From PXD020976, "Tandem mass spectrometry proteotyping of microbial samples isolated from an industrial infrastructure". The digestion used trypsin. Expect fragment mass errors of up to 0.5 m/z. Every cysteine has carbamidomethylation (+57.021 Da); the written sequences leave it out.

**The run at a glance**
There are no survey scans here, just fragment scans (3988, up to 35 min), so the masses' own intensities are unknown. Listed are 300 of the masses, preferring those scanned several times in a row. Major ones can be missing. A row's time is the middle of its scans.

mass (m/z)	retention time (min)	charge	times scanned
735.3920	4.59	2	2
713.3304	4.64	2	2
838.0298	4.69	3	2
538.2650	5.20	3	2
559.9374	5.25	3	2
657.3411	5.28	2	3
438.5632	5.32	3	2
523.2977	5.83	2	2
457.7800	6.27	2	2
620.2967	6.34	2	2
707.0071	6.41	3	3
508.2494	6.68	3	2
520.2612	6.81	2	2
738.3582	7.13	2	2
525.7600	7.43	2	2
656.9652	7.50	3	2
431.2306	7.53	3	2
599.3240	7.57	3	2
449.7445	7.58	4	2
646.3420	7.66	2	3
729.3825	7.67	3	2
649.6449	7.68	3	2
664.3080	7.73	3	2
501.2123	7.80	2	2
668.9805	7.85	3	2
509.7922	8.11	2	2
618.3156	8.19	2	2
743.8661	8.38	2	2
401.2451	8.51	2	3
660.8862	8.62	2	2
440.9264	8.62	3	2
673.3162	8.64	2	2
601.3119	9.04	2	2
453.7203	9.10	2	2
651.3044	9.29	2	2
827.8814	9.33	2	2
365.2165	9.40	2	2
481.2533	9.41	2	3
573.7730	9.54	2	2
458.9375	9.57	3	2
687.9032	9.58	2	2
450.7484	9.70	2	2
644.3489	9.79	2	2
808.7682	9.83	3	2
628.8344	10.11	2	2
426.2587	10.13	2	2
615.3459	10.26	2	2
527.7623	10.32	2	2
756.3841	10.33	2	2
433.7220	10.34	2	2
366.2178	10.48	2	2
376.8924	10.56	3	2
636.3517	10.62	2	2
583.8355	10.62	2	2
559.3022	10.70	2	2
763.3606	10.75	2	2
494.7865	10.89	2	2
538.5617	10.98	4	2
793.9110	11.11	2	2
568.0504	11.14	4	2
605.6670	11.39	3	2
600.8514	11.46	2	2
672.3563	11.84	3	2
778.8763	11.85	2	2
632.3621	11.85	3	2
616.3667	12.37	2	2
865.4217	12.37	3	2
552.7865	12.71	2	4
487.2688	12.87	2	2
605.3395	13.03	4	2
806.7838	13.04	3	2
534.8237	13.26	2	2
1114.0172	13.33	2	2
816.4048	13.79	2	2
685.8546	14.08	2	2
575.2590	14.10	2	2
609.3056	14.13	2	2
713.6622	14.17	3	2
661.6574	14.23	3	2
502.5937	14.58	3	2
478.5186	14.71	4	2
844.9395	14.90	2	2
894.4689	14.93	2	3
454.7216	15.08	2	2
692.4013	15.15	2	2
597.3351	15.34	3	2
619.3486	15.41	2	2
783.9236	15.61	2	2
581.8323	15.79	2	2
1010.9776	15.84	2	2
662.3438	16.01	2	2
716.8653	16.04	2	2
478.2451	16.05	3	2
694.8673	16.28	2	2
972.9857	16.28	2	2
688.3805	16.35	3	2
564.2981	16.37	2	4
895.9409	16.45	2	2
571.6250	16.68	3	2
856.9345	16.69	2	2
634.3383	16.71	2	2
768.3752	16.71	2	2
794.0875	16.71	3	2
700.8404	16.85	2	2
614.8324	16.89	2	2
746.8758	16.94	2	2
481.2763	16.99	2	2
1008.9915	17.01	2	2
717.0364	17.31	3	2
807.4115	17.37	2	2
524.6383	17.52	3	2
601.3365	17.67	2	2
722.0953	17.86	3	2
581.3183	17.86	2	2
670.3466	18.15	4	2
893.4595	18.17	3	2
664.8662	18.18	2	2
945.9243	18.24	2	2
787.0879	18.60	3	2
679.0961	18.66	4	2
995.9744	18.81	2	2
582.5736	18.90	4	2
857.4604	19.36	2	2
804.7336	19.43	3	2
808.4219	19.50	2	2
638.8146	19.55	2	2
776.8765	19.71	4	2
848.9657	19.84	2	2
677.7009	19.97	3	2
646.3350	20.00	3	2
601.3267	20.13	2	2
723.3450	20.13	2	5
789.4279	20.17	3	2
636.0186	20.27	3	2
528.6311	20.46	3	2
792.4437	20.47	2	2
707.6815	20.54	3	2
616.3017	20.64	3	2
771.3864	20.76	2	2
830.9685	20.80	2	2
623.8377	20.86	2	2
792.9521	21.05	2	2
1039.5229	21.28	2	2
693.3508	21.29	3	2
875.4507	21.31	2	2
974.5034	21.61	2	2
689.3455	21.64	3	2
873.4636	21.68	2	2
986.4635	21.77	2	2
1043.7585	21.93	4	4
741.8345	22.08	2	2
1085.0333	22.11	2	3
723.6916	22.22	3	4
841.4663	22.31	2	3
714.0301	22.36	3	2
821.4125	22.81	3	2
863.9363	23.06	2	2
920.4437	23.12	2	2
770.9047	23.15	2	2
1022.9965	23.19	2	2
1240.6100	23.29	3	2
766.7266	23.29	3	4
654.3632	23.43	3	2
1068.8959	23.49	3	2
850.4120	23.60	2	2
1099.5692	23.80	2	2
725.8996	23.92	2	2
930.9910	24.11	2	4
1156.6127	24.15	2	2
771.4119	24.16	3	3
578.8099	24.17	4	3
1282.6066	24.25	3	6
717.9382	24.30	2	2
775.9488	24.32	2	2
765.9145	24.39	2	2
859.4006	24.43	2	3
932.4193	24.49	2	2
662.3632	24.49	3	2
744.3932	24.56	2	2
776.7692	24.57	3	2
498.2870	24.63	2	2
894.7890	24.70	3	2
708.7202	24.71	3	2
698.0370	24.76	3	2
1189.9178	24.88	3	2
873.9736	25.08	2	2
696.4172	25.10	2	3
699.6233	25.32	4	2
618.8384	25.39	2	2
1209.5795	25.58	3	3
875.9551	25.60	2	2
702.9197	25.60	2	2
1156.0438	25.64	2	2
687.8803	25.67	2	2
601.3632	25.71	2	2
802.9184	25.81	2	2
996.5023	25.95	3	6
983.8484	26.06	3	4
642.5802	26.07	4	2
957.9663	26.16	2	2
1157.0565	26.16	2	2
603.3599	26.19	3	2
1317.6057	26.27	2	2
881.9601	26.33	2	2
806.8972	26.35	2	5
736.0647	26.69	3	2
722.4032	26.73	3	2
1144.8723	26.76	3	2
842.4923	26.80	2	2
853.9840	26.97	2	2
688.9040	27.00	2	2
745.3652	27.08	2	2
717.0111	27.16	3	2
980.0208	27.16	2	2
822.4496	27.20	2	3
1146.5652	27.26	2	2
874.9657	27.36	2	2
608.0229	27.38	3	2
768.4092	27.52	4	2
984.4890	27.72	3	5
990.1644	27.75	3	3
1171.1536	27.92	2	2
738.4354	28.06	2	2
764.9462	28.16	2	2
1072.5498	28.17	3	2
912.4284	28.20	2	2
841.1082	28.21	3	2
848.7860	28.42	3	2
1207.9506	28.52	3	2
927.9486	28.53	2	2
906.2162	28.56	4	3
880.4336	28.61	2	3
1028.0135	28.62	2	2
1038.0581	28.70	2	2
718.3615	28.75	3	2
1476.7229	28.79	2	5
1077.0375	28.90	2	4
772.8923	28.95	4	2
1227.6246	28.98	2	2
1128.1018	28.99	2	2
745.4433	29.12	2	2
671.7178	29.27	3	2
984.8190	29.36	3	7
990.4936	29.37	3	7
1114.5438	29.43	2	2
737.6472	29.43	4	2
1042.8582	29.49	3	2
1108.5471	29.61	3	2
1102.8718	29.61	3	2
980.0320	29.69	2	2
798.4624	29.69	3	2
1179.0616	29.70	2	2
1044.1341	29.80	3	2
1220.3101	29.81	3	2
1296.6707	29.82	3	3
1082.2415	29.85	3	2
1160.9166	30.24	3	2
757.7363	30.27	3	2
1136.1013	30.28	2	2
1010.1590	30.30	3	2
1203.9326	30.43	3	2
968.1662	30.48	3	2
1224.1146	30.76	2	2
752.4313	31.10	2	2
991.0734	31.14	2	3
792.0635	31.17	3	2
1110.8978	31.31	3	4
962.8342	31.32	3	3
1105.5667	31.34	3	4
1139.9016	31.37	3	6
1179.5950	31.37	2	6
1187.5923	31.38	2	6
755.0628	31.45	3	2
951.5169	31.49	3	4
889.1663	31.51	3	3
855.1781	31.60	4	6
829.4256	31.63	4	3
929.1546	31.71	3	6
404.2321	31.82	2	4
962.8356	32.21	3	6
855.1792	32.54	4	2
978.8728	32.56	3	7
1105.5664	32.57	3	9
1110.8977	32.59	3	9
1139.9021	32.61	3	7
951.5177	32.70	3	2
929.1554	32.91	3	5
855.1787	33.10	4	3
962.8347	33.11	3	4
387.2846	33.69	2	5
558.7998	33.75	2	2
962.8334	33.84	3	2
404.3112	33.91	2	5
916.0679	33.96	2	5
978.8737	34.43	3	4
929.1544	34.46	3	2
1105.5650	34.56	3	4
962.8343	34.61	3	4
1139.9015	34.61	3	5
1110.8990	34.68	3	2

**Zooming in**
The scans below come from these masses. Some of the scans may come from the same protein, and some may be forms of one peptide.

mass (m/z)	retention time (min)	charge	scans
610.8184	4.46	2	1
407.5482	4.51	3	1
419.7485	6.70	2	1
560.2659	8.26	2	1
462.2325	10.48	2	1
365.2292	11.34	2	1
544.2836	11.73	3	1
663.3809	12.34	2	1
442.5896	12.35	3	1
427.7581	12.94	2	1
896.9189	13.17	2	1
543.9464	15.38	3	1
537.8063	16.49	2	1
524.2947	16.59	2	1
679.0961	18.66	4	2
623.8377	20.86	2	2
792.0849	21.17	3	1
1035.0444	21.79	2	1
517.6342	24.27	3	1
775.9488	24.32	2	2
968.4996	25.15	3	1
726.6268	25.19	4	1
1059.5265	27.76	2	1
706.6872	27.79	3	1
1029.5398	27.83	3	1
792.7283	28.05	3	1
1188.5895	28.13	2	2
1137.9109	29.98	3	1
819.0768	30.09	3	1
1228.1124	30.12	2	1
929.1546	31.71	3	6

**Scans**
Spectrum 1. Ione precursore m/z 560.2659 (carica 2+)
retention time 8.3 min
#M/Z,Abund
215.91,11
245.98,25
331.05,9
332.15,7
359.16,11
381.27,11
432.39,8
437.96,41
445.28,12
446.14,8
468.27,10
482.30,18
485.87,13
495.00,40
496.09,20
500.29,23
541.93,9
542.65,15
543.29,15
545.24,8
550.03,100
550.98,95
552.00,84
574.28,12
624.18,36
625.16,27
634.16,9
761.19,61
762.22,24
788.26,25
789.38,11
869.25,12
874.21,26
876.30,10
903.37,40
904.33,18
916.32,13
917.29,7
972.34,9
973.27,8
Best candidate: MNIHEYQGK (prob. 0.99)
Identified fragments: b2 = 245.98 | a3 = 331.05 | b3 = 359.16 | y6^2 = 381.27 | y7^2 = 437.96 | y4 = 495.00 | y5 = 624.18 | y6 = 761.19 | y6+i = 762.22 | b6 = 788.26 | b6+i = 789.38 | y7 = 874.21 | b7 = 916.32 | b7+i = 917.29

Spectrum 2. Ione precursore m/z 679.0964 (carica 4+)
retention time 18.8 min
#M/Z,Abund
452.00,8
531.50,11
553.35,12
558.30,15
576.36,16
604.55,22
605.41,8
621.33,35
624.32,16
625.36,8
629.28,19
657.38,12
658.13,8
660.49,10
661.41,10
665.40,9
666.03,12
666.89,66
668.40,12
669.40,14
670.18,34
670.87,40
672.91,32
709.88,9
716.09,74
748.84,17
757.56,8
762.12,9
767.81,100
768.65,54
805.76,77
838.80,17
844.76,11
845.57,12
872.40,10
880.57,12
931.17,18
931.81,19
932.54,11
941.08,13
Best candidate: EAVIGVFHPGDHGSTFGGNPLAAHIGR (prob. 0.90)
Identified fragments: y5 = 553.35 | y6 = 624.32 | y6+i = 625.36 | y20^3 = 666.89 | y21^3 or b7 = 716.09 | y22^3 = 748.84 | y23^3 = 767.81 | y24^3 = 805.76 | y19^2 = 931.17

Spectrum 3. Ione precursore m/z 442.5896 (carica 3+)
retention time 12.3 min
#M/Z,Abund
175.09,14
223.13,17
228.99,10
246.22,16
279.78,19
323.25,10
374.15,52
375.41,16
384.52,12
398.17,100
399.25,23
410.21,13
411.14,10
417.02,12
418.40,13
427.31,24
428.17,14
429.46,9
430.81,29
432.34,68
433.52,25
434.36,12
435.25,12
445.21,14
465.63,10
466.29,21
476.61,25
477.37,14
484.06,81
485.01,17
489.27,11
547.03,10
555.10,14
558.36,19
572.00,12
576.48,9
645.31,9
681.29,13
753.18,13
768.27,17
Best candidate: KIGVPDASIAQAR (prob. 0.99)
Identified fragments: y1 = 175.09 | y4^2 = 223.13 | y2 = 246.22 | y5^2 = 279.78 | y6^2 = 323.25 | y3 = 374.15 | b4 = 398.17 | b4+i = 399.25 | b9-H2O^2 = 432.34 | y4 = 445.21 | b10^2 = 476.61 | y5 = 558.36 | b12^2 = 576.48 | y6 = 645.31 | b7 = 681.29 | b8 = 768.27

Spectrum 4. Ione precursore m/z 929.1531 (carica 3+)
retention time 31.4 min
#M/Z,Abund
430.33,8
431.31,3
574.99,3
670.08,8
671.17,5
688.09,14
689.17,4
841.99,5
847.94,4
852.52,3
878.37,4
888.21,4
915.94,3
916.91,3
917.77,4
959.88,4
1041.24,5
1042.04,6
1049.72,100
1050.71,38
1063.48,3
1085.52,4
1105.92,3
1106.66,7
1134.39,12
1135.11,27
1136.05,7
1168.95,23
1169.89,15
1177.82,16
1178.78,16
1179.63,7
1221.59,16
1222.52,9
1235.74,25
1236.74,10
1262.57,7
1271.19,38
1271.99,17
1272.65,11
Best candidate: MLADSGLPIIAADTMAEAAEKVVAAAAGK (prob. 0.90)
Identified fragments: b7 = 688.09 | b7+i = 689.17 | y27^3 = 847.94 | y18^2 = 852.52 | y19^2 = 888.21 | y22^2 = 1049.72 | y12 = 1085.52 | y24^2 = 1135.11 | y26^2 = 1235.74 | y27^2 = 1271.19

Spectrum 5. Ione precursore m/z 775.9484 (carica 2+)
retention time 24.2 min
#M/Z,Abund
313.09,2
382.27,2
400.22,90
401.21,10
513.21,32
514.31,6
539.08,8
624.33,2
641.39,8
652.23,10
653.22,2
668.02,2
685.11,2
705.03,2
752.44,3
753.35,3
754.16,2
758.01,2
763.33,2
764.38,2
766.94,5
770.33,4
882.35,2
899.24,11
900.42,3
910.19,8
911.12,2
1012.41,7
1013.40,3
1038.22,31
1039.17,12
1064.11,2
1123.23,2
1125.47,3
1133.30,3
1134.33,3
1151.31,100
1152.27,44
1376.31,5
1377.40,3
Best candidate: AALGLLIEEQLPQR (prob. 0.99)
Identified fragments: b4 = 313.09 | y3 = 400.22 | y3+i = 401.21 | y4 = 513.21 | y4+i = 514.31 | b6 = 539.08 | y5 = 641.39 | b7 = 652.23 | b7+i = 653.22 | b8-H2O = 763.33 | parent-H2O^2 = 766.94 | y6 = 770.33 | y7 = 899.24 | y7+i = 900.42 | b9 = 910.19 | b9+i = 911.12 | y8 = 1012.41 | y8+i = 1013.40 | b10 = 1038.22 | b10+i = 1039.17 | y9 = 1125.47 | b11-H2O = 1133.30 | b11 = 1151.31 | b11+i = 1152.27

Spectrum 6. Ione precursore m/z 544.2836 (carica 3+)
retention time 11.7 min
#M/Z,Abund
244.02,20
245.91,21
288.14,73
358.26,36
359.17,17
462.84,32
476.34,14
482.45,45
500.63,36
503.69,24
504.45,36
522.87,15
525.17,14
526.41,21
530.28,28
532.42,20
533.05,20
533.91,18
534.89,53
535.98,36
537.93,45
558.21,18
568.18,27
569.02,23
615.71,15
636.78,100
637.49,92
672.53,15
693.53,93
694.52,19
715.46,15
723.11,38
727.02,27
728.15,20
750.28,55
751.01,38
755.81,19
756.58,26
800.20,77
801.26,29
Relative to scan 1, the neutral mass is about 511.31 Da heavier. Recurring here: scan 1's b2. Moved by the same mass, divided by the ion's charge: scan 1's y6^2 to 636.78 (y10^2 here), y7^2 to 693.53 (y11^2 here).
Best candidate: MNIHEYQGKEILR (prob. 0.99)
Identified fragments: b2 = 245.91 | y2 = 288.14 | y6^2 = 358.26 | y11^3 = 462.84 | y12^3 = 500.63 | y8^2 = 503.69 | y4 = 530.28 | y9^2 = 568.18 | b10^2 = 615.71 | y10^2 = 636.78 | b11^2 = 672.53 | y11^2 = 693.53 | y6 = 715.46 | y12^2 = 750.28

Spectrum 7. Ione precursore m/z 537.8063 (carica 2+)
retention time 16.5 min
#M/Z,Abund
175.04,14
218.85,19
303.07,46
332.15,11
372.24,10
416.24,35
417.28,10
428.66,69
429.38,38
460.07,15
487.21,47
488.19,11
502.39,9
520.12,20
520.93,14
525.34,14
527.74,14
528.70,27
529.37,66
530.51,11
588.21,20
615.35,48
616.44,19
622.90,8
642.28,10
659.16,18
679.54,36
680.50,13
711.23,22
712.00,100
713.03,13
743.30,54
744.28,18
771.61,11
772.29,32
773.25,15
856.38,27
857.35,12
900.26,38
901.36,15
Best candidate: AFLQQALQR (prob. 0.99)
Identified fragments: y1 = 175.04 | b2 = 218.85 | y2 = 303.07 | b3 = 332.15 | y6^2 = 372.24 | y3 = 416.24 | y3+i = 417.28 | y7^2 = 428.66 | b4 = 460.07 | y4 = 487.21 | y4+i = 488.19 | y8^2 = 502.39 | parent-H2O^2 = 528.70 | b5 = 588.21 | y5 = 615.35 | y5+i = 616.44 | b6-NH3 = 642.28 | b6 = 659.16 | y6 = 743.30 | y6+i = 744.28 | b7 = 772.29 | b7+i = 773.25 | y7 = 856.38 | y7+i = 857.35 | b8 = 900.26 | b8+i = 901.36

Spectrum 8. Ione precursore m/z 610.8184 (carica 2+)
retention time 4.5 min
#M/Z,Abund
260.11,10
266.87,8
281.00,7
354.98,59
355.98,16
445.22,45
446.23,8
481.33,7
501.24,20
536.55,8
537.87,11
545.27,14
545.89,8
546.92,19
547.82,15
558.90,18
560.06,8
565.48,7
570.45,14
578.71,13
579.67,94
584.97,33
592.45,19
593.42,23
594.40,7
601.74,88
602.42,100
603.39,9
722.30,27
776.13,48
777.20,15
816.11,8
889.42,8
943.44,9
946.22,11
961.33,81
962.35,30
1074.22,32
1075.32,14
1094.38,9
Best candidate: MKGTNEDLGKK (prob. 0.99)
Identified fragments: b2 = 260.11 | y5^2 = 281.00 | y4 = 445.22 | y4+i = 446.23 | y9^2 = 481.33 | y10^2 = 545.27 | parent-H2O^2 = 601.74 | b7 = 776.13 | b7+i = 777.20 | b9 = 946.22 | y9 = 961.33 | y9+i = 962.35 | b10 = 1074.22 | b10+i = 1075.32

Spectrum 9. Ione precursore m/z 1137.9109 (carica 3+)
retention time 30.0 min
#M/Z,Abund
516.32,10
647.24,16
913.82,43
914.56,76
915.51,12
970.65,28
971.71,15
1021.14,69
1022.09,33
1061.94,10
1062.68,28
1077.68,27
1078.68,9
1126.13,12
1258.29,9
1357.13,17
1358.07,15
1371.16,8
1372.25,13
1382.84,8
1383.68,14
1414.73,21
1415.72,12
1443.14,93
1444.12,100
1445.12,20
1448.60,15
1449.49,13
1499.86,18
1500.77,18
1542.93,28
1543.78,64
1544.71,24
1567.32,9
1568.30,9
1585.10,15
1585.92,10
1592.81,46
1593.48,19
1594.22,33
Best candidate: VQVSLGDSNSSALITLPDDDTFKYVVMPMRI (prob. 0.90)
Identified fragments: y4 = 516.32 | y5 = 647.24 | y15^2 = 913.82 | y16^2 = 970.65 | y17^2 = 1021.14 | y18^2 = 1077.68 | y24^2 = 1357.13 | b26^2 = 1383.68 | y25^2 = 1414.73 | y26^2 = 1443.14 | b27^2 = 1448.60 | y12 or y27^2 = 1499.86 | y29^2 = 1592.81

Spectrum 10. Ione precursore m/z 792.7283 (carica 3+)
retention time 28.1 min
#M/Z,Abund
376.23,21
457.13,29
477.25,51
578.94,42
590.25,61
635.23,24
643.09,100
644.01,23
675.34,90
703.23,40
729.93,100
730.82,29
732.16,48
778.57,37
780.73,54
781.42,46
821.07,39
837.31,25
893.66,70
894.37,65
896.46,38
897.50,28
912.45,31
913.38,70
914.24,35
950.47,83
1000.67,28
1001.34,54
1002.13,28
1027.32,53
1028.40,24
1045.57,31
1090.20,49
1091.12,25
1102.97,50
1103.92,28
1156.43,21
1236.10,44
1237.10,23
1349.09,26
Best candidate: AFWETDASQAEINPLILTGDGK (prob. 0.90)
Identified fragments: y4 = 376.23 | y9^2 = 457.13 | y5 = 477.25 | y6 = 590.25 | b5 or y12^2 = 635.23 | b12^2 = 675.34 | y7 = 703.23 | b13^2 or b6-H2O = 732.16 | y15^2 = 778.57 | b14^2 = 780.73 | b7 = 821.07 | b15^2 = 837.31 | b16^2 = 893.66 | y9 = 913.38 | y9+i = 914.24 | b17^2 = 950.47 | b18^2 = 1001.34 | y10 = 1027.32 | y10+i = 1028.40

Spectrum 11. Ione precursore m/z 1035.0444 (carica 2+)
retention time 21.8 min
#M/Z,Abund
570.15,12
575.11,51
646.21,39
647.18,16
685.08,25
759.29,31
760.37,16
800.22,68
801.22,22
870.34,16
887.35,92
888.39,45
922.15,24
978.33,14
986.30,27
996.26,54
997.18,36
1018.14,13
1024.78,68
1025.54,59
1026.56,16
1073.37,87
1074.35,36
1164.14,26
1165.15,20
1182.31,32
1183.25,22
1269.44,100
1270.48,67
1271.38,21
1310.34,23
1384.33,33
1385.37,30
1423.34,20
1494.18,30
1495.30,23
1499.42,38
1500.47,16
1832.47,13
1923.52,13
Best candidate: LLEDVDDPVSVQLASNQVK (prob. 0.99)
Identified fragments: b5 = 570.15 | y5 = 575.11 | y6 = 646.21 | y6+i = 647.18 | b6 = 685.08 | y7 = 759.29 | y7+i = 760.37 | b7 = 800.22 | b7+i = 801.22 | y8-NH3 = 870.34 | y8 = 887.35 | y8+i = 888.39 | y17^2 = 922.15 | b9-H2O or y18^2 = 978.33 | y9 = 986.30 | b9 = 996.26 | b9+i = 997.18 | y10 = 1073.37 | y10+i = 1074.35 | b11 = 1182.31 | b11+i = 1183.25 | y12 = 1269.44 | y12+i = 1270.48 | b12 = 1310.34 | y13 = 1384.33 | y13+i = 1385.37 | b13 = 1423.34 | y14 = 1499.42 | y14+i = 1500.47

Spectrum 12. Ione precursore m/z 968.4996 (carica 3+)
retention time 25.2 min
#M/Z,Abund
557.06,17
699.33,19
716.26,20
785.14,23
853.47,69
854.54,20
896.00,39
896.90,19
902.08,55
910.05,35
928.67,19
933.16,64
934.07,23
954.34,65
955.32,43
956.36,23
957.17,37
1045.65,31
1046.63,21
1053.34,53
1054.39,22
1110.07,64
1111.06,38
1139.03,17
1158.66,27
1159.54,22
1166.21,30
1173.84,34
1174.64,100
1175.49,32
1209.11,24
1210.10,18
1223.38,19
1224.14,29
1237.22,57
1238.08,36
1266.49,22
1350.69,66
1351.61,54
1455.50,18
Best candidate: SIEQVKEYASSILGMTLVTHQTGPEGK (prob. 0.99)
Identified fragments: b5 = 557.06 | y7 = 716.26 | y15^2 = 785.14 | y8 = 853.47 | y8+i = 854.54 | y25^3 = 902.08 | y18^2 = 928.67 | y9 = 954.34 | y9+i = 955.32 | y20^2 = 1045.65 | y10 = 1053.34 | y10+i = 1054.39 | y21^2 = 1110.07 | b21^2 = 1158.66 | y22^2 = 1173.84 | b22^2 = 1209.11 | y23^2 = 1223.38 | b25^2 = 1350.69 | y14 = 1455.50

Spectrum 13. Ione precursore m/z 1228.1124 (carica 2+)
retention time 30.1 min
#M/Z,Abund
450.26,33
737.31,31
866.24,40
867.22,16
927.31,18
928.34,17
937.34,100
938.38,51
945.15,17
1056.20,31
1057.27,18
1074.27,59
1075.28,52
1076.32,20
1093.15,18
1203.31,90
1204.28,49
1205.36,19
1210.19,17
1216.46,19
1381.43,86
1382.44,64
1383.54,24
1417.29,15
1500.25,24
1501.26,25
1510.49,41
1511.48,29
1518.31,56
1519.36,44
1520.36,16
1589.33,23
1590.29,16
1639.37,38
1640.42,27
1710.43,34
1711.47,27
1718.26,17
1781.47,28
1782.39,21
Best candidate: FALQTLAAEEFPTVAEATDFGAR (prob. 0.90)
Identified fragments: y4 = 450.26 | y7 = 737.31 | y8 = 866.24 | y8+i = 867.22 | b9-H2O = 927.31 | y9 = 937.34 | y9+i = 938.38 | b9 = 945.15 | b10-H2O = 1056.20 | b10 = 1074.27 | b11-H2O = 1203.31 | b11-H2O+i = 1204.28 | y12-H2O = 1216.46 | y13 = 1381.43 | y13+i = 1382.44 | y14 = 1510.49 | y14+i = 1511.48 | b14 = 1518.31 | b14+i = 1519.36 | y15 = 1639.37 | y15+i = 1640.42 | y16 = 1710.43 | y16+i = 1711.47 | y17 = 1781.47 | y17+i = 1782.39

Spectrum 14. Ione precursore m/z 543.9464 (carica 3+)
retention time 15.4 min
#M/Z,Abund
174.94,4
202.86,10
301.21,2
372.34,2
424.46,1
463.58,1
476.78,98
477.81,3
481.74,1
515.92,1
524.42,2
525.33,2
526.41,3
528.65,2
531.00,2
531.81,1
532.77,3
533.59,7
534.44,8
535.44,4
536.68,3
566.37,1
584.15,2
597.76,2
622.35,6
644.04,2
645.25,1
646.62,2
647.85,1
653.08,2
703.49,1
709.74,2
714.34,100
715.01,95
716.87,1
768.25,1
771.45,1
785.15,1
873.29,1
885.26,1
Best candidate: AMPDGEVALTLNDKR (prob. 0.90)
Identified fragments: b2 = 202.86 | y13^3 = 476.78 | y13^2 = 714.34

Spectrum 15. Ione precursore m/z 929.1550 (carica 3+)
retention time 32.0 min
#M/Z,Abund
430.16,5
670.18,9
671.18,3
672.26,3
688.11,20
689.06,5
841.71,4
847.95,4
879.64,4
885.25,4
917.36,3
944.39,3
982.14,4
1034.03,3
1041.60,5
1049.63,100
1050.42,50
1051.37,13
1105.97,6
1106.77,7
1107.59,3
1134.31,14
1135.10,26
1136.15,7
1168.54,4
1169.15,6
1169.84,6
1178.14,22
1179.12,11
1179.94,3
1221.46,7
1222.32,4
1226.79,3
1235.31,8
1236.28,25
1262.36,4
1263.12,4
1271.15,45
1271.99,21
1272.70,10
The same precursor as scan 4. Recurring here: scan 4's b7, y22^2, y24^2, y27^2 and y27^3.
Best candidate: MLADSGLPIIAADTMAEAAEKVVAAAAGK (prob. 0.90)
Identified fragments: b7-H2O = 670.18 | b7-H2O+i = 671.18 | b7 = 688.11 | b7+i = 689.06 | y27^3 = 847.95 | y22^2 = 1049.63 | y24^2 = 1135.10 | y25-H2O^2 = 1169.15 | y25^2 = 1178.14 | y27^2 = 1271.15

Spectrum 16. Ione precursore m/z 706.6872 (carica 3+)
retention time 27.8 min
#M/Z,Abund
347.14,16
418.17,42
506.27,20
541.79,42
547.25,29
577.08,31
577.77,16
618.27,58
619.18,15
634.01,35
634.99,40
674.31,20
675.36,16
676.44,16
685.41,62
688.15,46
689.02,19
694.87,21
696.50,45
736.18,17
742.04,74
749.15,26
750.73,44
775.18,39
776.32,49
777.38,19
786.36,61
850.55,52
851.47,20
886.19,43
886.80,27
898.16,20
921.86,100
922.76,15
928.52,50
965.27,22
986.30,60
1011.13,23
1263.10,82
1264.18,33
Best candidate: MLADSGLPIIAADTMAEAAEK (prob. 0.99)
Identified fragments: y3 = 347.14 | y4 = 418.17 | b10^2 = 506.27 | b11^2 = 541.79 | y5 = 547.25 | b12^2 = 577.08 | y6 = 618.27 | y6+i = 619.18 | b13^2 = 634.99 | b14-H2O^2 = 676.44 | b14^2 = 685.41 | b7 = 688.15 | b7+i = 689.02 | b15-H2O^2 = 742.04 | y7 = 749.15 | b15^2 = 750.73 | b16^2 = 786.36 | b18^2 = 886.19 | b19^2 = 921.86 | y9 = 965.27 | b20^2 = 986.30

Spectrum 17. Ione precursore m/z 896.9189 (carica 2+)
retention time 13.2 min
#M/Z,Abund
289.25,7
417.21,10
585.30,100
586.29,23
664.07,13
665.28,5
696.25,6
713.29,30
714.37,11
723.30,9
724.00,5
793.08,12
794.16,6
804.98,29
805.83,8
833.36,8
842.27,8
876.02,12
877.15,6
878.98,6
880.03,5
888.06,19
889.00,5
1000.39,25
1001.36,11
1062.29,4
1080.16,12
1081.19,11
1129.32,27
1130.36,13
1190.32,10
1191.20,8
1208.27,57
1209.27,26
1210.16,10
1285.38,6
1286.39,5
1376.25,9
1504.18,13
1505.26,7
Best candidate: LAYCGVETGEQPAGAGGR (prob. 0.99)
Identified fragments: y5 = 417.21 | y7 = 585.30 | y7+i = 586.29 | b6 = 664.07 | y8-NH3 = 696.25 | y8 = 713.29 | y8+i = 714.37 | y15^2 = 723.30 | b7 = 793.08 | b7+i = 794.16 | y16^2 = 804.98 | y9 = 842.27 | b8-H2O = 876.02 | b8-H2O+i = 877.15 | y11 = 1000.39 | y11+i = 1001.36 | b10-H2O = 1062.29 | b10 = 1080.16 | b10+i = 1081.19 | y12 = 1129.32 | y12+i = 1130.36 | b11-H2O = 1190.32 | b11 = 1208.27 | b11+i = 1209.27 | y14 = 1285.38 | y14+i = 1286.39 | b13 = 1376.25

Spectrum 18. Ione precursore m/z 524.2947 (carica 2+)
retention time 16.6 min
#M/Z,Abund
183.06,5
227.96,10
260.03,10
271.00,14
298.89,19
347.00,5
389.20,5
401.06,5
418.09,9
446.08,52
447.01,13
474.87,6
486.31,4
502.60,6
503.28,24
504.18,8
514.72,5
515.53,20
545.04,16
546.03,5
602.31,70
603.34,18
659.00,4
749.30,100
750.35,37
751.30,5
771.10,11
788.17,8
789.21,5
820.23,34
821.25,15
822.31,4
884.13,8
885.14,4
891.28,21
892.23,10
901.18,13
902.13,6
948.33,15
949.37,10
Best candidate: VGAAFVNELK (prob. 0.99)
Identified fragments: b3 = 227.96 | y2 = 260.03 | a4 = 271.00 | b4 = 298.89 | y3 = 389.20 | a5 = 418.09 | b5 = 446.08 | b5+i = 447.01 | y9^2 = 474.87 | y4 = 503.28 | y4+i = 504.18 | b6 = 545.04 | b6+i = 546.03 | y5 = 602.31 | y5+i = 603.34 | b7 = 659.00 | y6 = 749.30 | y6+i = 750.35 | b8-NH3 = 771.10 | b8 = 788.17 | b8+i = 789.21 | y7 = 820.23 | y7+i = 821.25 | b9-NH3 = 884.13 | b9-NH3+i = 885.14 | y8 = 891.28 | y8+i = 892.23 | b9 = 901.18 | b9+i = 902.13 | y9 = 948.33 | y9+i = 949.37

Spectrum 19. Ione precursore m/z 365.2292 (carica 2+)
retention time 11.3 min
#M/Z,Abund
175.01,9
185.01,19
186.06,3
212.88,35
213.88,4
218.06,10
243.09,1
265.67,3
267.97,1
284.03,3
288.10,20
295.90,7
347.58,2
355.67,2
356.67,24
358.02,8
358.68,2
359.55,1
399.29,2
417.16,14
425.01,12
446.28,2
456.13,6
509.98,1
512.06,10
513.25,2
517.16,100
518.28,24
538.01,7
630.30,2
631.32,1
Best candidate: VIALDAK (prob. 0.85) / another sequence or form (prob. 0.15)
Identified fragments: a2 = 185.01 | b2 = 212.88 | y2 = 218.06 | b3 = 284.03 | y4 = 446.28 | b5 = 512.06 | b5+i = 513.25 | y5 = 517.16 | y5+i = 518.28

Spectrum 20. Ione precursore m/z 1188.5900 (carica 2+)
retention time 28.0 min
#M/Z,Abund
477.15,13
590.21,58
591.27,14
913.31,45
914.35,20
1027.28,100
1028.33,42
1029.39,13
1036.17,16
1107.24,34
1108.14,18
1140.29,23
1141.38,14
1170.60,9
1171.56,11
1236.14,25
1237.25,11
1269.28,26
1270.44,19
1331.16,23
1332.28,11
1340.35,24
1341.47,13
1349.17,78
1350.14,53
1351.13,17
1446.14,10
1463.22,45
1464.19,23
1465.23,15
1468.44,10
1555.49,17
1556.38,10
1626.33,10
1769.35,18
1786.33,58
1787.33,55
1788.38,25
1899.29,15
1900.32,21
The same neutral mass as scan 10, at another charge and at about the same time. Shared peaks include that scan's y5, y6, y9 and y10.
Best candidate: AFWETDASQAEINPLILTGDGK (prob. 0.90)
Identified fragments: y5 = 477.15 | y6 = 590.21 | y6+i = 591.27 | y9 = 913.31 | y9+i = 914.35 | y10 = 1027.28 | y10+i = 1028.33 | b9 = 1036.17 | b10 = 1107.24 | b10+i = 1108.14 | y11 = 1140.29 | y11+i = 1141.38 | b11 = 1236.14 | b11+i = 1237.25 | y12 = 1269.28 | y12+i = 1270.44 | b12-H2O = 1331.16 | y13 = 1340.35 | y13+i = 1341.47 | b12 = 1349.17 | b12+i = 1350.14 | b13 = 1463.22 | b13+i = 1464.19 | y14 = 1468.44 | y15 = 1555.49 | y15+i = 1556.38

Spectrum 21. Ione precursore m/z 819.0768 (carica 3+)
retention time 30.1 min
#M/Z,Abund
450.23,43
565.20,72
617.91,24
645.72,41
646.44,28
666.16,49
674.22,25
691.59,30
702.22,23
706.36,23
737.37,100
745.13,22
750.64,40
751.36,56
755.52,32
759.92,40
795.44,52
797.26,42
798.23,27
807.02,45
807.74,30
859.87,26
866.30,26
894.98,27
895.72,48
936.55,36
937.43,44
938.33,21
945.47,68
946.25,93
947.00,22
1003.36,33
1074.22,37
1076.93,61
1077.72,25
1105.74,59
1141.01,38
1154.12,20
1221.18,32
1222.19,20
Same neutral mass as scan 13, in a different charge state and at about the same time. Recurring here: scan 13's b9, y4, y7, y8 and y9.
Best candidate: FALQTLAAEEFPTVAEATDFGAR (prob. 0.99)
Identified fragments: y4 = 450.23 | y5 = 565.20 | y12^2 = 617.91 | a6 = 646.44 | y6 = 666.16 | b6 = 674.22 | y13^2 = 691.59 | y7 = 737.37 | b14^2 = 759.92 | b15^2 = 795.44 | b16^2 = 859.87 | y8 = 866.30 | b17^2 = 895.72 | y9 = 937.43 | y9+i = 938.33 | b9 = 945.47 | b18^2 = 946.25 | b19^2 = 1003.36 | b20^2 = 1076.93 | b21^2 = 1105.74 | b22^2 = 1141.01

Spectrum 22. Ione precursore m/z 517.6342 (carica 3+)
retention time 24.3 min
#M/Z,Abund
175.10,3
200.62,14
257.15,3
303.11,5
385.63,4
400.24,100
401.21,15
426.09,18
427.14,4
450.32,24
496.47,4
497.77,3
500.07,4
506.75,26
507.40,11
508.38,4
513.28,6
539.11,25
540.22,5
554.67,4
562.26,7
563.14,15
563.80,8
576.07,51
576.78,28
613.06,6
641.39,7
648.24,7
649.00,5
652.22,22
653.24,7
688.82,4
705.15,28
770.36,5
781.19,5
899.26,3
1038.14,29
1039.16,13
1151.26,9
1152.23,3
Same neutral mass as scan 5, in a different charge state and at about the same time. The peaks in common include scan 5's b6, b7, b10, b11, y3, y4, y6 and y7.
Best candidate: AALGLLIEEQLPQR (prob. 0.99)
Identified fragments: y1 = 175.10 | y3^2 = 200.62 | y4^2 = 257.15 | y2 = 303.11 | y6^2 = 385.63 | y3 = 400.24 | y3+i = 401.21 | b5 = 426.09 | b5+i = 427.14 | y7^2 = 450.32 | y8-H2O^2 = 497.77 | y8^2 = 506.75 | y4 = 513.28 | b6 = 539.11 | b6+i = 540.22 | y9^2 = 563.14 | b11^2 = 576.07 | y11^2 = 648.24 | b7 = 652.22 | b7+i = 653.24 | b13^2 = 688.82 | y12^2 = 705.15 | y6 = 770.36 | b8 = 781.19 | y7 = 899.26 | b10 = 1038.14 | b10+i = 1039.16 | b11 = 1151.26 | b11+i = 1152.23

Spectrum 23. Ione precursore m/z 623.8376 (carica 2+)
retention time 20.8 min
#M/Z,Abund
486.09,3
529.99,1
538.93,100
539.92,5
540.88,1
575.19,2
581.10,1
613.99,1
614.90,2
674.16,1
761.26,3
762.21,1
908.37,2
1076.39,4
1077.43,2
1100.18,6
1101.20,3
Best candidate: GIPAFSVDEAIK (prob. 0.99)
Identified fragments: b5 = 486.09 | y10^2 = 538.93 | y5 = 575.19 | parent-H2O^2 = 614.90 | y7 = 761.26 | y7+i = 762.21 | y8 = 908.37 | y10 = 1076.39 | y10+i = 1077.43

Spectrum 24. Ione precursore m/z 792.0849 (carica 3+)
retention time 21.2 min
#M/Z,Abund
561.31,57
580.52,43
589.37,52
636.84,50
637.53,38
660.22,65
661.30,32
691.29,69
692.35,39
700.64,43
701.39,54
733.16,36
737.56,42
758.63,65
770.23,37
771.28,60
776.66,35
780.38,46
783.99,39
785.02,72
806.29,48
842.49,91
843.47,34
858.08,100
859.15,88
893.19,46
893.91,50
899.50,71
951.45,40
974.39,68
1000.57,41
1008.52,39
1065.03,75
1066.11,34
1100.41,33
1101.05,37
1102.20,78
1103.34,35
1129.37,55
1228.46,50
Best candidate: IHTLLIDPQAGLQDAQADDIAR (prob. 0.99)
Identified fragments: b11^2 = 580.52 | y5 = 589.37 | y12^2 or b12^2 = 636.84 | y6 = 660.22 | y6+i = 661.30 | b6 = 691.29 | b6+i = 692.35 | b13^2 = 700.64 | b14^2 = 758.63 | y15^2 = 785.02 | b7 = 806.29 | y16^2 = 842.49 | b16^2 = 858.08 | b17^2 = 893.19 | y9 = 974.39 | b19^2 = 1008.52 | b20^2 = 1065.03 | b21^2 = 1100.41 | y10 = 1102.20 | y10+i = 1103.34

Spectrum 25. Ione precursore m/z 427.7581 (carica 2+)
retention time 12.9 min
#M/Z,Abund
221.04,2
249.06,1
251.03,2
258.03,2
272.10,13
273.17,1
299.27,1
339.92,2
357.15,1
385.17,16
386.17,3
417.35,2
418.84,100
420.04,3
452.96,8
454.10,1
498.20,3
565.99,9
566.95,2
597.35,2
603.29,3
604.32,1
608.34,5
Best candidate: QEVIIPR (prob. 0.98)
Identified fragments: y2 = 272.10 | b3 = 357.15 | y3 = 385.17 | y3+i = 386.17 | parent-H2O^2 = 418.84 | y4 = 498.20 | y5 = 597.35

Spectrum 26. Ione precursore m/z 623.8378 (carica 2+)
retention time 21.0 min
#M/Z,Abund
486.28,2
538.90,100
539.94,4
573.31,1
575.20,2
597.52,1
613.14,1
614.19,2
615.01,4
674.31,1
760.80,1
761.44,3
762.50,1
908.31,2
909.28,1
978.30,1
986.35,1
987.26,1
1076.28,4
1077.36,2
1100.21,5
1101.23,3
Same precursor as scan 23 and at about the same time. The peaks in common include scan 23's b5, y5, y7, y8, y10 and y10^2.
Best candidate: GIPAFSVDEAIK (prob. 0.99)
Identified fragments: b5 = 486.28 | y10^2 = 538.90 | y5 = 575.20 | parent-H2O^2 = 615.01 | y7 = 761.44 | y7+i = 762.50 | y8 = 908.31 | y8+i = 909.28 | y10 = 1076.28 | y10+i = 1077.36

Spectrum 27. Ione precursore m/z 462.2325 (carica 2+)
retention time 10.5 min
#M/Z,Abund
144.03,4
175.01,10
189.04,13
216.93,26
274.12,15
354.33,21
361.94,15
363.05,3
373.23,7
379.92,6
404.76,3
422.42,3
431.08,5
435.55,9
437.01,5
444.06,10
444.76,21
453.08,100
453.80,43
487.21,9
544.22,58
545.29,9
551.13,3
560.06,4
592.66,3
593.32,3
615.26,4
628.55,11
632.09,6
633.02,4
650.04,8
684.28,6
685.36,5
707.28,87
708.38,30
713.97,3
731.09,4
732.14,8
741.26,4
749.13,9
Best candidate: DTYGNVVR (prob. 0.99)
Identified fragments: y1 = 175.01 | a2 = 189.04 | b2 = 216.93 | y2 = 274.12 | y6^2 = 354.33 | b3-H2O = 361.94 | y3 = 373.23 | b3 = 379.92 | y7^2 = 404.76 | b4 = 437.01 | parent-H2O^2 = 453.08 | y4 = 487.21 | y5 = 544.22 | y5+i = 545.29 | b5 = 551.13 | b6-H2O = 632.09 | b6 = 650.04 | y6 = 707.28 | y6+i = 708.38 | b7-NH3 = 732.14 | b7 = 749.13

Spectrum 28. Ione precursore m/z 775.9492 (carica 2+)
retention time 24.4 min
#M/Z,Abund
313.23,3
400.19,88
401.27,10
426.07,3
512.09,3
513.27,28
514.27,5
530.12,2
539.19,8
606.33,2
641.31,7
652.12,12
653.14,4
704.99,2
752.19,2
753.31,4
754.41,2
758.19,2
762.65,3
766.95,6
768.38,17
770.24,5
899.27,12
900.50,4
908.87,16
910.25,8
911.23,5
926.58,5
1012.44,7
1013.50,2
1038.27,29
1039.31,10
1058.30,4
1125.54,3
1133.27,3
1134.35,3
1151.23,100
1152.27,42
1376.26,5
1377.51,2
Same precursor as scan 5 and at about the same time. The peaks in common include scan 5's b11, y3, y4, y5, y6, y7, y8 and y9.
Best candidate: AALGLLIEEQLPQR (prob. 0.99)
Identified fragments: b4 = 313.23 | y3 = 400.19 | y3+i = 401.27 | b5 = 426.07 | y4 = 513.27 | y4+i = 514.27 | b6 = 539.19 | y5 = 641.31 | b7 = 652.12 | b7+i = 653.14 | y12^2 = 704.99 | y6-H2O = 752.19 | parent-H2O^2 = 766.95 | y6 = 770.24 | y7 = 899.27 | b9 = 910.25 | b9+i = 911.23 | y8 = 1012.44 | y8+i = 1013.50 | b10 = 1038.27 | b10+i = 1039.31 | y9 = 1125.54 | b11-NH3 = 1134.35 | b11 = 1151.23 | b11+i = 1152.27

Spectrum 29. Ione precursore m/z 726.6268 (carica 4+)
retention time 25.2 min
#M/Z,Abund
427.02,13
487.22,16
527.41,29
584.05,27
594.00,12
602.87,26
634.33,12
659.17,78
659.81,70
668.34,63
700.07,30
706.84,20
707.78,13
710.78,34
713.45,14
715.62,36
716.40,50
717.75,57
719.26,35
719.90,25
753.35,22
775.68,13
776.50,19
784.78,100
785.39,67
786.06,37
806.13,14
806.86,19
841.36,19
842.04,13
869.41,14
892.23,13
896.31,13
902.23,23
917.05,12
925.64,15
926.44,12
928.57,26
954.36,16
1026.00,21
The same neutral mass as scan 12, at another charge and at about the same time. The peaks in common include that scan's y7, y9, y15^2 and y18^2.
Best candidate: SIEQVKEYASSILGMTLVTHQTGPEGK (prob. 0.90)
Identified fragments: y5 = 487.22 | y10^2 = 527.41 | y11^2 = 584.05 | y12^2 = 634.33 | b12^2 or b6-NH3 = 668.34 | y13^2 = 700.07 | y7 = 716.40 | b14^2 = 753.35 | y15^2 = 784.78 | y16^2 = 841.36 | b16^2 = 869.41 | b17-H2O^2 = 917.05 | y18^2 = 928.57 | y9 = 954.36 | b19^2 = 1026.00

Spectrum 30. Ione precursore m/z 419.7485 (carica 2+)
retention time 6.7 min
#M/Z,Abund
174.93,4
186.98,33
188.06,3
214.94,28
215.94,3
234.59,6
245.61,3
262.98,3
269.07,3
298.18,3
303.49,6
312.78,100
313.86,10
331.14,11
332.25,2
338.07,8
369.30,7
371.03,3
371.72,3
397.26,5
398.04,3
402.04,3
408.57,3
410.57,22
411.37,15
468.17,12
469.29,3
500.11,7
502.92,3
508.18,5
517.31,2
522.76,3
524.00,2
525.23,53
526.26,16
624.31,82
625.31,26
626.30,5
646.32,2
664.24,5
Best candidate: TLVGHGVR (prob. 0.99)
Identified fragments: y1 = 174.93 | a2 = 186.98 | b2 = 214.94 | y4^2 = 234.59 | y6^2 = 312.78 | y3 = 331.14 | parent-H2O^2 = 410.57 | y4 = 468.17 | y4+i = 469.29 | y5 = 525.23 | y5+i = 526.26 | y6 = 624.31 | y6+i = 625.31 | b7-H2O = 646.32 | b7 = 664.24

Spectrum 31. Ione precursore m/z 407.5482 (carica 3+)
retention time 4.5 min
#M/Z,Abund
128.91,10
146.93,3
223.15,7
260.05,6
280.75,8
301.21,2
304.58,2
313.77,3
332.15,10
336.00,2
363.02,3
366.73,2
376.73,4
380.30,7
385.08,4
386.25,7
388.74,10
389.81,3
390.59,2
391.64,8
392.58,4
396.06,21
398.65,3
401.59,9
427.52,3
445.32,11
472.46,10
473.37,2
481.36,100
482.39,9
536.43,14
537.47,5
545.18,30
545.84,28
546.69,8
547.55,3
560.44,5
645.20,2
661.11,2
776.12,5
Same neutral mass as scan 8, at another charge and at about the same time. Shared peaks include scan 8's b2, b7, y5^2, y9^2 and y10^2.
Best candidate: MKGTNEDLGKK (prob. 0.99)
Identified fragments: y1 = 146.93 | y4^2 = 223.15 | b2 = 260.05 | y5^2 = 280.75 | y3 = 332.15 | b7^2 = 388.74 | parent-H2O^3 = 401.59 | y4 or b8^2 = 445.32 | y9-H2O^2 = 472.46 | y9^2 = 481.36 | y10-H2O^2 = 536.43 | y10^2 = 545.18 | y5 = 560.44 | b6 = 661.11 | b7 = 776.12

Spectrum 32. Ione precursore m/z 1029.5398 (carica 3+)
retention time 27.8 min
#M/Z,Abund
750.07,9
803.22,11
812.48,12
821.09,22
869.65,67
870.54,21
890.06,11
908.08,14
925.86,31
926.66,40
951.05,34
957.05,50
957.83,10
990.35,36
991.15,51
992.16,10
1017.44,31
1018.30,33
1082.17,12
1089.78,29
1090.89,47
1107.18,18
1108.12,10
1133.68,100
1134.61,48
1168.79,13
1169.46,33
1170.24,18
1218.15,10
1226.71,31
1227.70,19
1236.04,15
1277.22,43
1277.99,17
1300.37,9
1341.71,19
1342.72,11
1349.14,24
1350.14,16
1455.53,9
Against scan 10, the neutral mass is about 710.43 Da heavier. Recurring here: scan 10's b7. Moved by the same mass, divided by the ion's charge: scan 10's y6 to 1300.37 (y13 here), y9^2 to 812.48 (y16^2 here), y15^2 to 1133.68 (y22^2 here).
Best candidate: AFWETDASQAEINPLILTGDGKVIALDAK (prob. 0.90)
Identified fragments: b6 = 750.07 | b7-H2O or y16-H2O^2 = 803.22 | y16^2 = 812.48 | b7 = 821.09 | y17^2 = 869.65 | b8-H2O = 890.06 | b8 = 908.08 | y18^2 = 925.86 | y19^2 = 990.35 | b9-H2O = 1018.30 | y21^2 = 1089.78 | b10 = 1107.18 | b10+i = 1108.12 | y22^2 = 1133.68 | y23^2 = 1169.46 | y24^2 = 1226.71 | y25^2 = 1277.22 | y13 = 1300.37 | y26^2 = 1341.71

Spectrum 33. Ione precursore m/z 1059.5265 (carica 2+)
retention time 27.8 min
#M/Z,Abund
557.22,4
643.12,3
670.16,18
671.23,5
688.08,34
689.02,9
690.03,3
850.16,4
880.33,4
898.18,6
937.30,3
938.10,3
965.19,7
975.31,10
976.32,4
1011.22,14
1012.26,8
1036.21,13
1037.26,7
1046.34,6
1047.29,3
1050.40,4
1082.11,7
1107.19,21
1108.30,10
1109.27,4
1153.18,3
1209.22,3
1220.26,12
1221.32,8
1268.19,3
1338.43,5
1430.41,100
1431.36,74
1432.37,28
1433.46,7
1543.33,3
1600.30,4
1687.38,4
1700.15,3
Best candidate: MLADSGLPIIAADTMAEAAEK (prob. 0.90)
Identified fragments: b7-H2O = 670.16 | b7-H2O+i = 671.23 | b7 = 688.08 | b7+i = 689.02 | y8 = 850.16 | b9-H2O = 880.33 | b9 = 898.18 | y19^2 = 937.30 | y9 = 965.19 | b10 = 1011.22 | b10+i = 1012.26 | y10 = 1036.21 | y10+i = 1037.26 | parent-H2O^2 = 1050.40 | y11 = 1107.19 | y11+i = 1108.30 | y12 = 1220.26 | y12+i = 1221.32 | y14 = 1430.41 | y14+i = 1431.36

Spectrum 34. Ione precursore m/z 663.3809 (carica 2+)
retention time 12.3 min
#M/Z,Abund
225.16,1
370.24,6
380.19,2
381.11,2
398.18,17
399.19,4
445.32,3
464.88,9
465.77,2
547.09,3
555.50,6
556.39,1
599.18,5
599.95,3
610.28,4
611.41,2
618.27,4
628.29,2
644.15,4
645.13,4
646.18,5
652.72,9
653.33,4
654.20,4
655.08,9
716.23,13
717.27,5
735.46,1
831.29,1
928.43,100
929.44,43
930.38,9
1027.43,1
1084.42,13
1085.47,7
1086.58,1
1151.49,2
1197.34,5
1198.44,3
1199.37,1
The same neutral mass as scan 3, in a different charge state and at about the same time. The peaks in common include scan 3's b4, y4 and y6.
Best candidate: KIGVPDASIAQAR (prob. 0.99)
Identified fragments: a4 = 370.24 | b4-H2O = 380.19 | b4 = 398.18 | b4+i = 399.19 | y4 = 445.32 | y9^2 = 464.88 | y12^2 = 599.18 | b6 = 610.28 | y6 = 645.13 | a7 = 653.33 | parent-H2O^2 = 654.20 | parent-NH3^2 = 655.08 | y7 = 716.23 | y7+i = 717.27 | y9 = 928.43 | y9+i = 929.44 | y11 = 1084.42 | y11+i = 1085.47 | b12 = 1151.49 | y12 = 1197.34 | y12+i = 1198.44

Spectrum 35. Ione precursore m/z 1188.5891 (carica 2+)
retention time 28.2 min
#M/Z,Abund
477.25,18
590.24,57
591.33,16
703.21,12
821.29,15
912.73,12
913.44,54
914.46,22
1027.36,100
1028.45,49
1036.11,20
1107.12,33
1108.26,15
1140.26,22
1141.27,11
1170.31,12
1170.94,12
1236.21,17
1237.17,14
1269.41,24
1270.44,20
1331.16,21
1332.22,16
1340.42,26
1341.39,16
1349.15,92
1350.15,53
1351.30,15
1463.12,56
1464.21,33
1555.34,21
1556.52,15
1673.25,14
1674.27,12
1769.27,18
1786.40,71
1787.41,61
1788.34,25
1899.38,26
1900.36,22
The same neutral mass as scan 10, in a different charge state and at about the same time. The peaks in common include scan 10's b7, y6, y7, y9 and y10.
Best candidate: AFWETDASQAEINPLILTGDGK (prob. 0.90)
Identified fragments: y6 = 590.24 | y6+i = 591.33 | y7 = 703.21 | b7 = 821.29 | y18-H2O^2 = 912.73 | y9 = 913.44 | y9+i = 914.46 | y10 = 1027.36 | y10+i = 1028.45 | b9 = 1036.11 | b10 = 1107.12 | b10+i = 1108.26 | y11 = 1140.26 | y11+i = 1141.27 | b11 = 1236.21 | b11+i = 1237.17 | y12 = 1269.41 | y12+i = 1270.44 | b12-H2O = 1331.16 | b12-H2O+i = 1332.22 | y13 = 1340.42 | y13+i = 1341.39 | b12 = 1349.15 | b12+i = 1350.15 | y15 = 1555.34 | y15+i = 1556.52 | b16 = 1786.40 | b16+i = 1787.41

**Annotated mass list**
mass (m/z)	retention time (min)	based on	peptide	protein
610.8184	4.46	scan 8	MKGTNEDLGKK	sucC
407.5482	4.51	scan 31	MKGTNEDLGKK	sucC
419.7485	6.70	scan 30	TLVGHGVR	rocD2
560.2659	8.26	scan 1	MNIHEYQGK	sucC
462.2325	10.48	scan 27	DTYGNVVR	rocD2
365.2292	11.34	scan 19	VIALDAK	sucC
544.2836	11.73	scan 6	MNIHEYQGKEILR	sucC
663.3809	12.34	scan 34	KIGVPDASIAQAR	a variant or close relative of sucC
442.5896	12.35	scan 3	KIGVPDASIAQAR	a variant or close relative of sucC
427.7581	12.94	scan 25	QEVIIPR	dnaN
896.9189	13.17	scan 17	LAYCGVETGEQPAGAGGR	dnaN
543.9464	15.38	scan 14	AMPDGEVALTLNDKR	dnaN
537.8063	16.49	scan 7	AFLQQALQR	dnaN
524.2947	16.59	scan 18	VGAAFVNELK	rocD2
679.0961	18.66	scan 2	EAVIGVFHPGDHGSTFGGNPLAAHIGR	rocD2
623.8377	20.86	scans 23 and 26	GIPAFSVDEAIK	sucC
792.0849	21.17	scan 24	IHTLLIDPQAGLQDAQADDIAR	sucC
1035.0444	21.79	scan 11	LLEDVDDPVSVQLASNQVK	dnaN
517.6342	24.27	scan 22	AALGLLIEEQLPQR	rocD2
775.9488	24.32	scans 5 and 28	AALGLLIEEQLPQR	rocD2
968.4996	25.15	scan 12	SIEQVKEYASSILGMTLVTHQTGPEGK	sucC
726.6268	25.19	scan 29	SIEQVKEYASSILGMTLVTHQTGPEGK	sucC
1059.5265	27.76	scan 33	MLADSGLPIIAADTMAEAAEK	sucC
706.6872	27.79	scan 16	MLADSGLPIIAADTMAEAAEK	sucC
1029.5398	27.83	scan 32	AFWETDASQAEINPLILTGDGKVIALDAK	sucC
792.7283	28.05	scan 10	AFWETDASQAEINPLILTGDGK	sucC
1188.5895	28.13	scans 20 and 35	AFWETDASQAEINPLILTGDGK	sucC
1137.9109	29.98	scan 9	VQVSLGDSNSSALITLPDDDTFKYVVMPMRI	dnaN
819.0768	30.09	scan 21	FALQTLAAEEFPTVAEATDFGAR	dnaN
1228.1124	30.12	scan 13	FALQTLAAEEFPTVAEATDFGAR	dnaN
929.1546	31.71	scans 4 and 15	MLADSGLPIIAADTMAEAAEKVVAAAAGK	sucC

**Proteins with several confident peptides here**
- Scans 1, 3, 4, 6, 8, 10, 12, 15, 16, 19, 20, 23, 24, 26, 29, 31, 32, 33, 34 and 35: 12 peptides of Succinate--CoA ligase [ADP-forming] subunit beta (sucC, B2UGE2, Ralstonia pickettii) or of its close relatives.
- Scans 2, 5, 18, 22, 27, 28 and 30: 5 peptides of ornithine aminotransferase (rocD2, A0ABN9I770, Ralstonia pickettii). These scans cover residues 273-313, 317-334 and 369-376 of its 408 residues.
- Scans 7, 9, 11, 13, 14, 17, 21 and 25: 7 peptides of Beta sliding clamp (dnaN, A0A2A4ACH8, Ralstonia pickettii). These scans cover residues 82-96, 106-128, 178-202, 211-229, 266-274 and 341-371 of its 371 residues.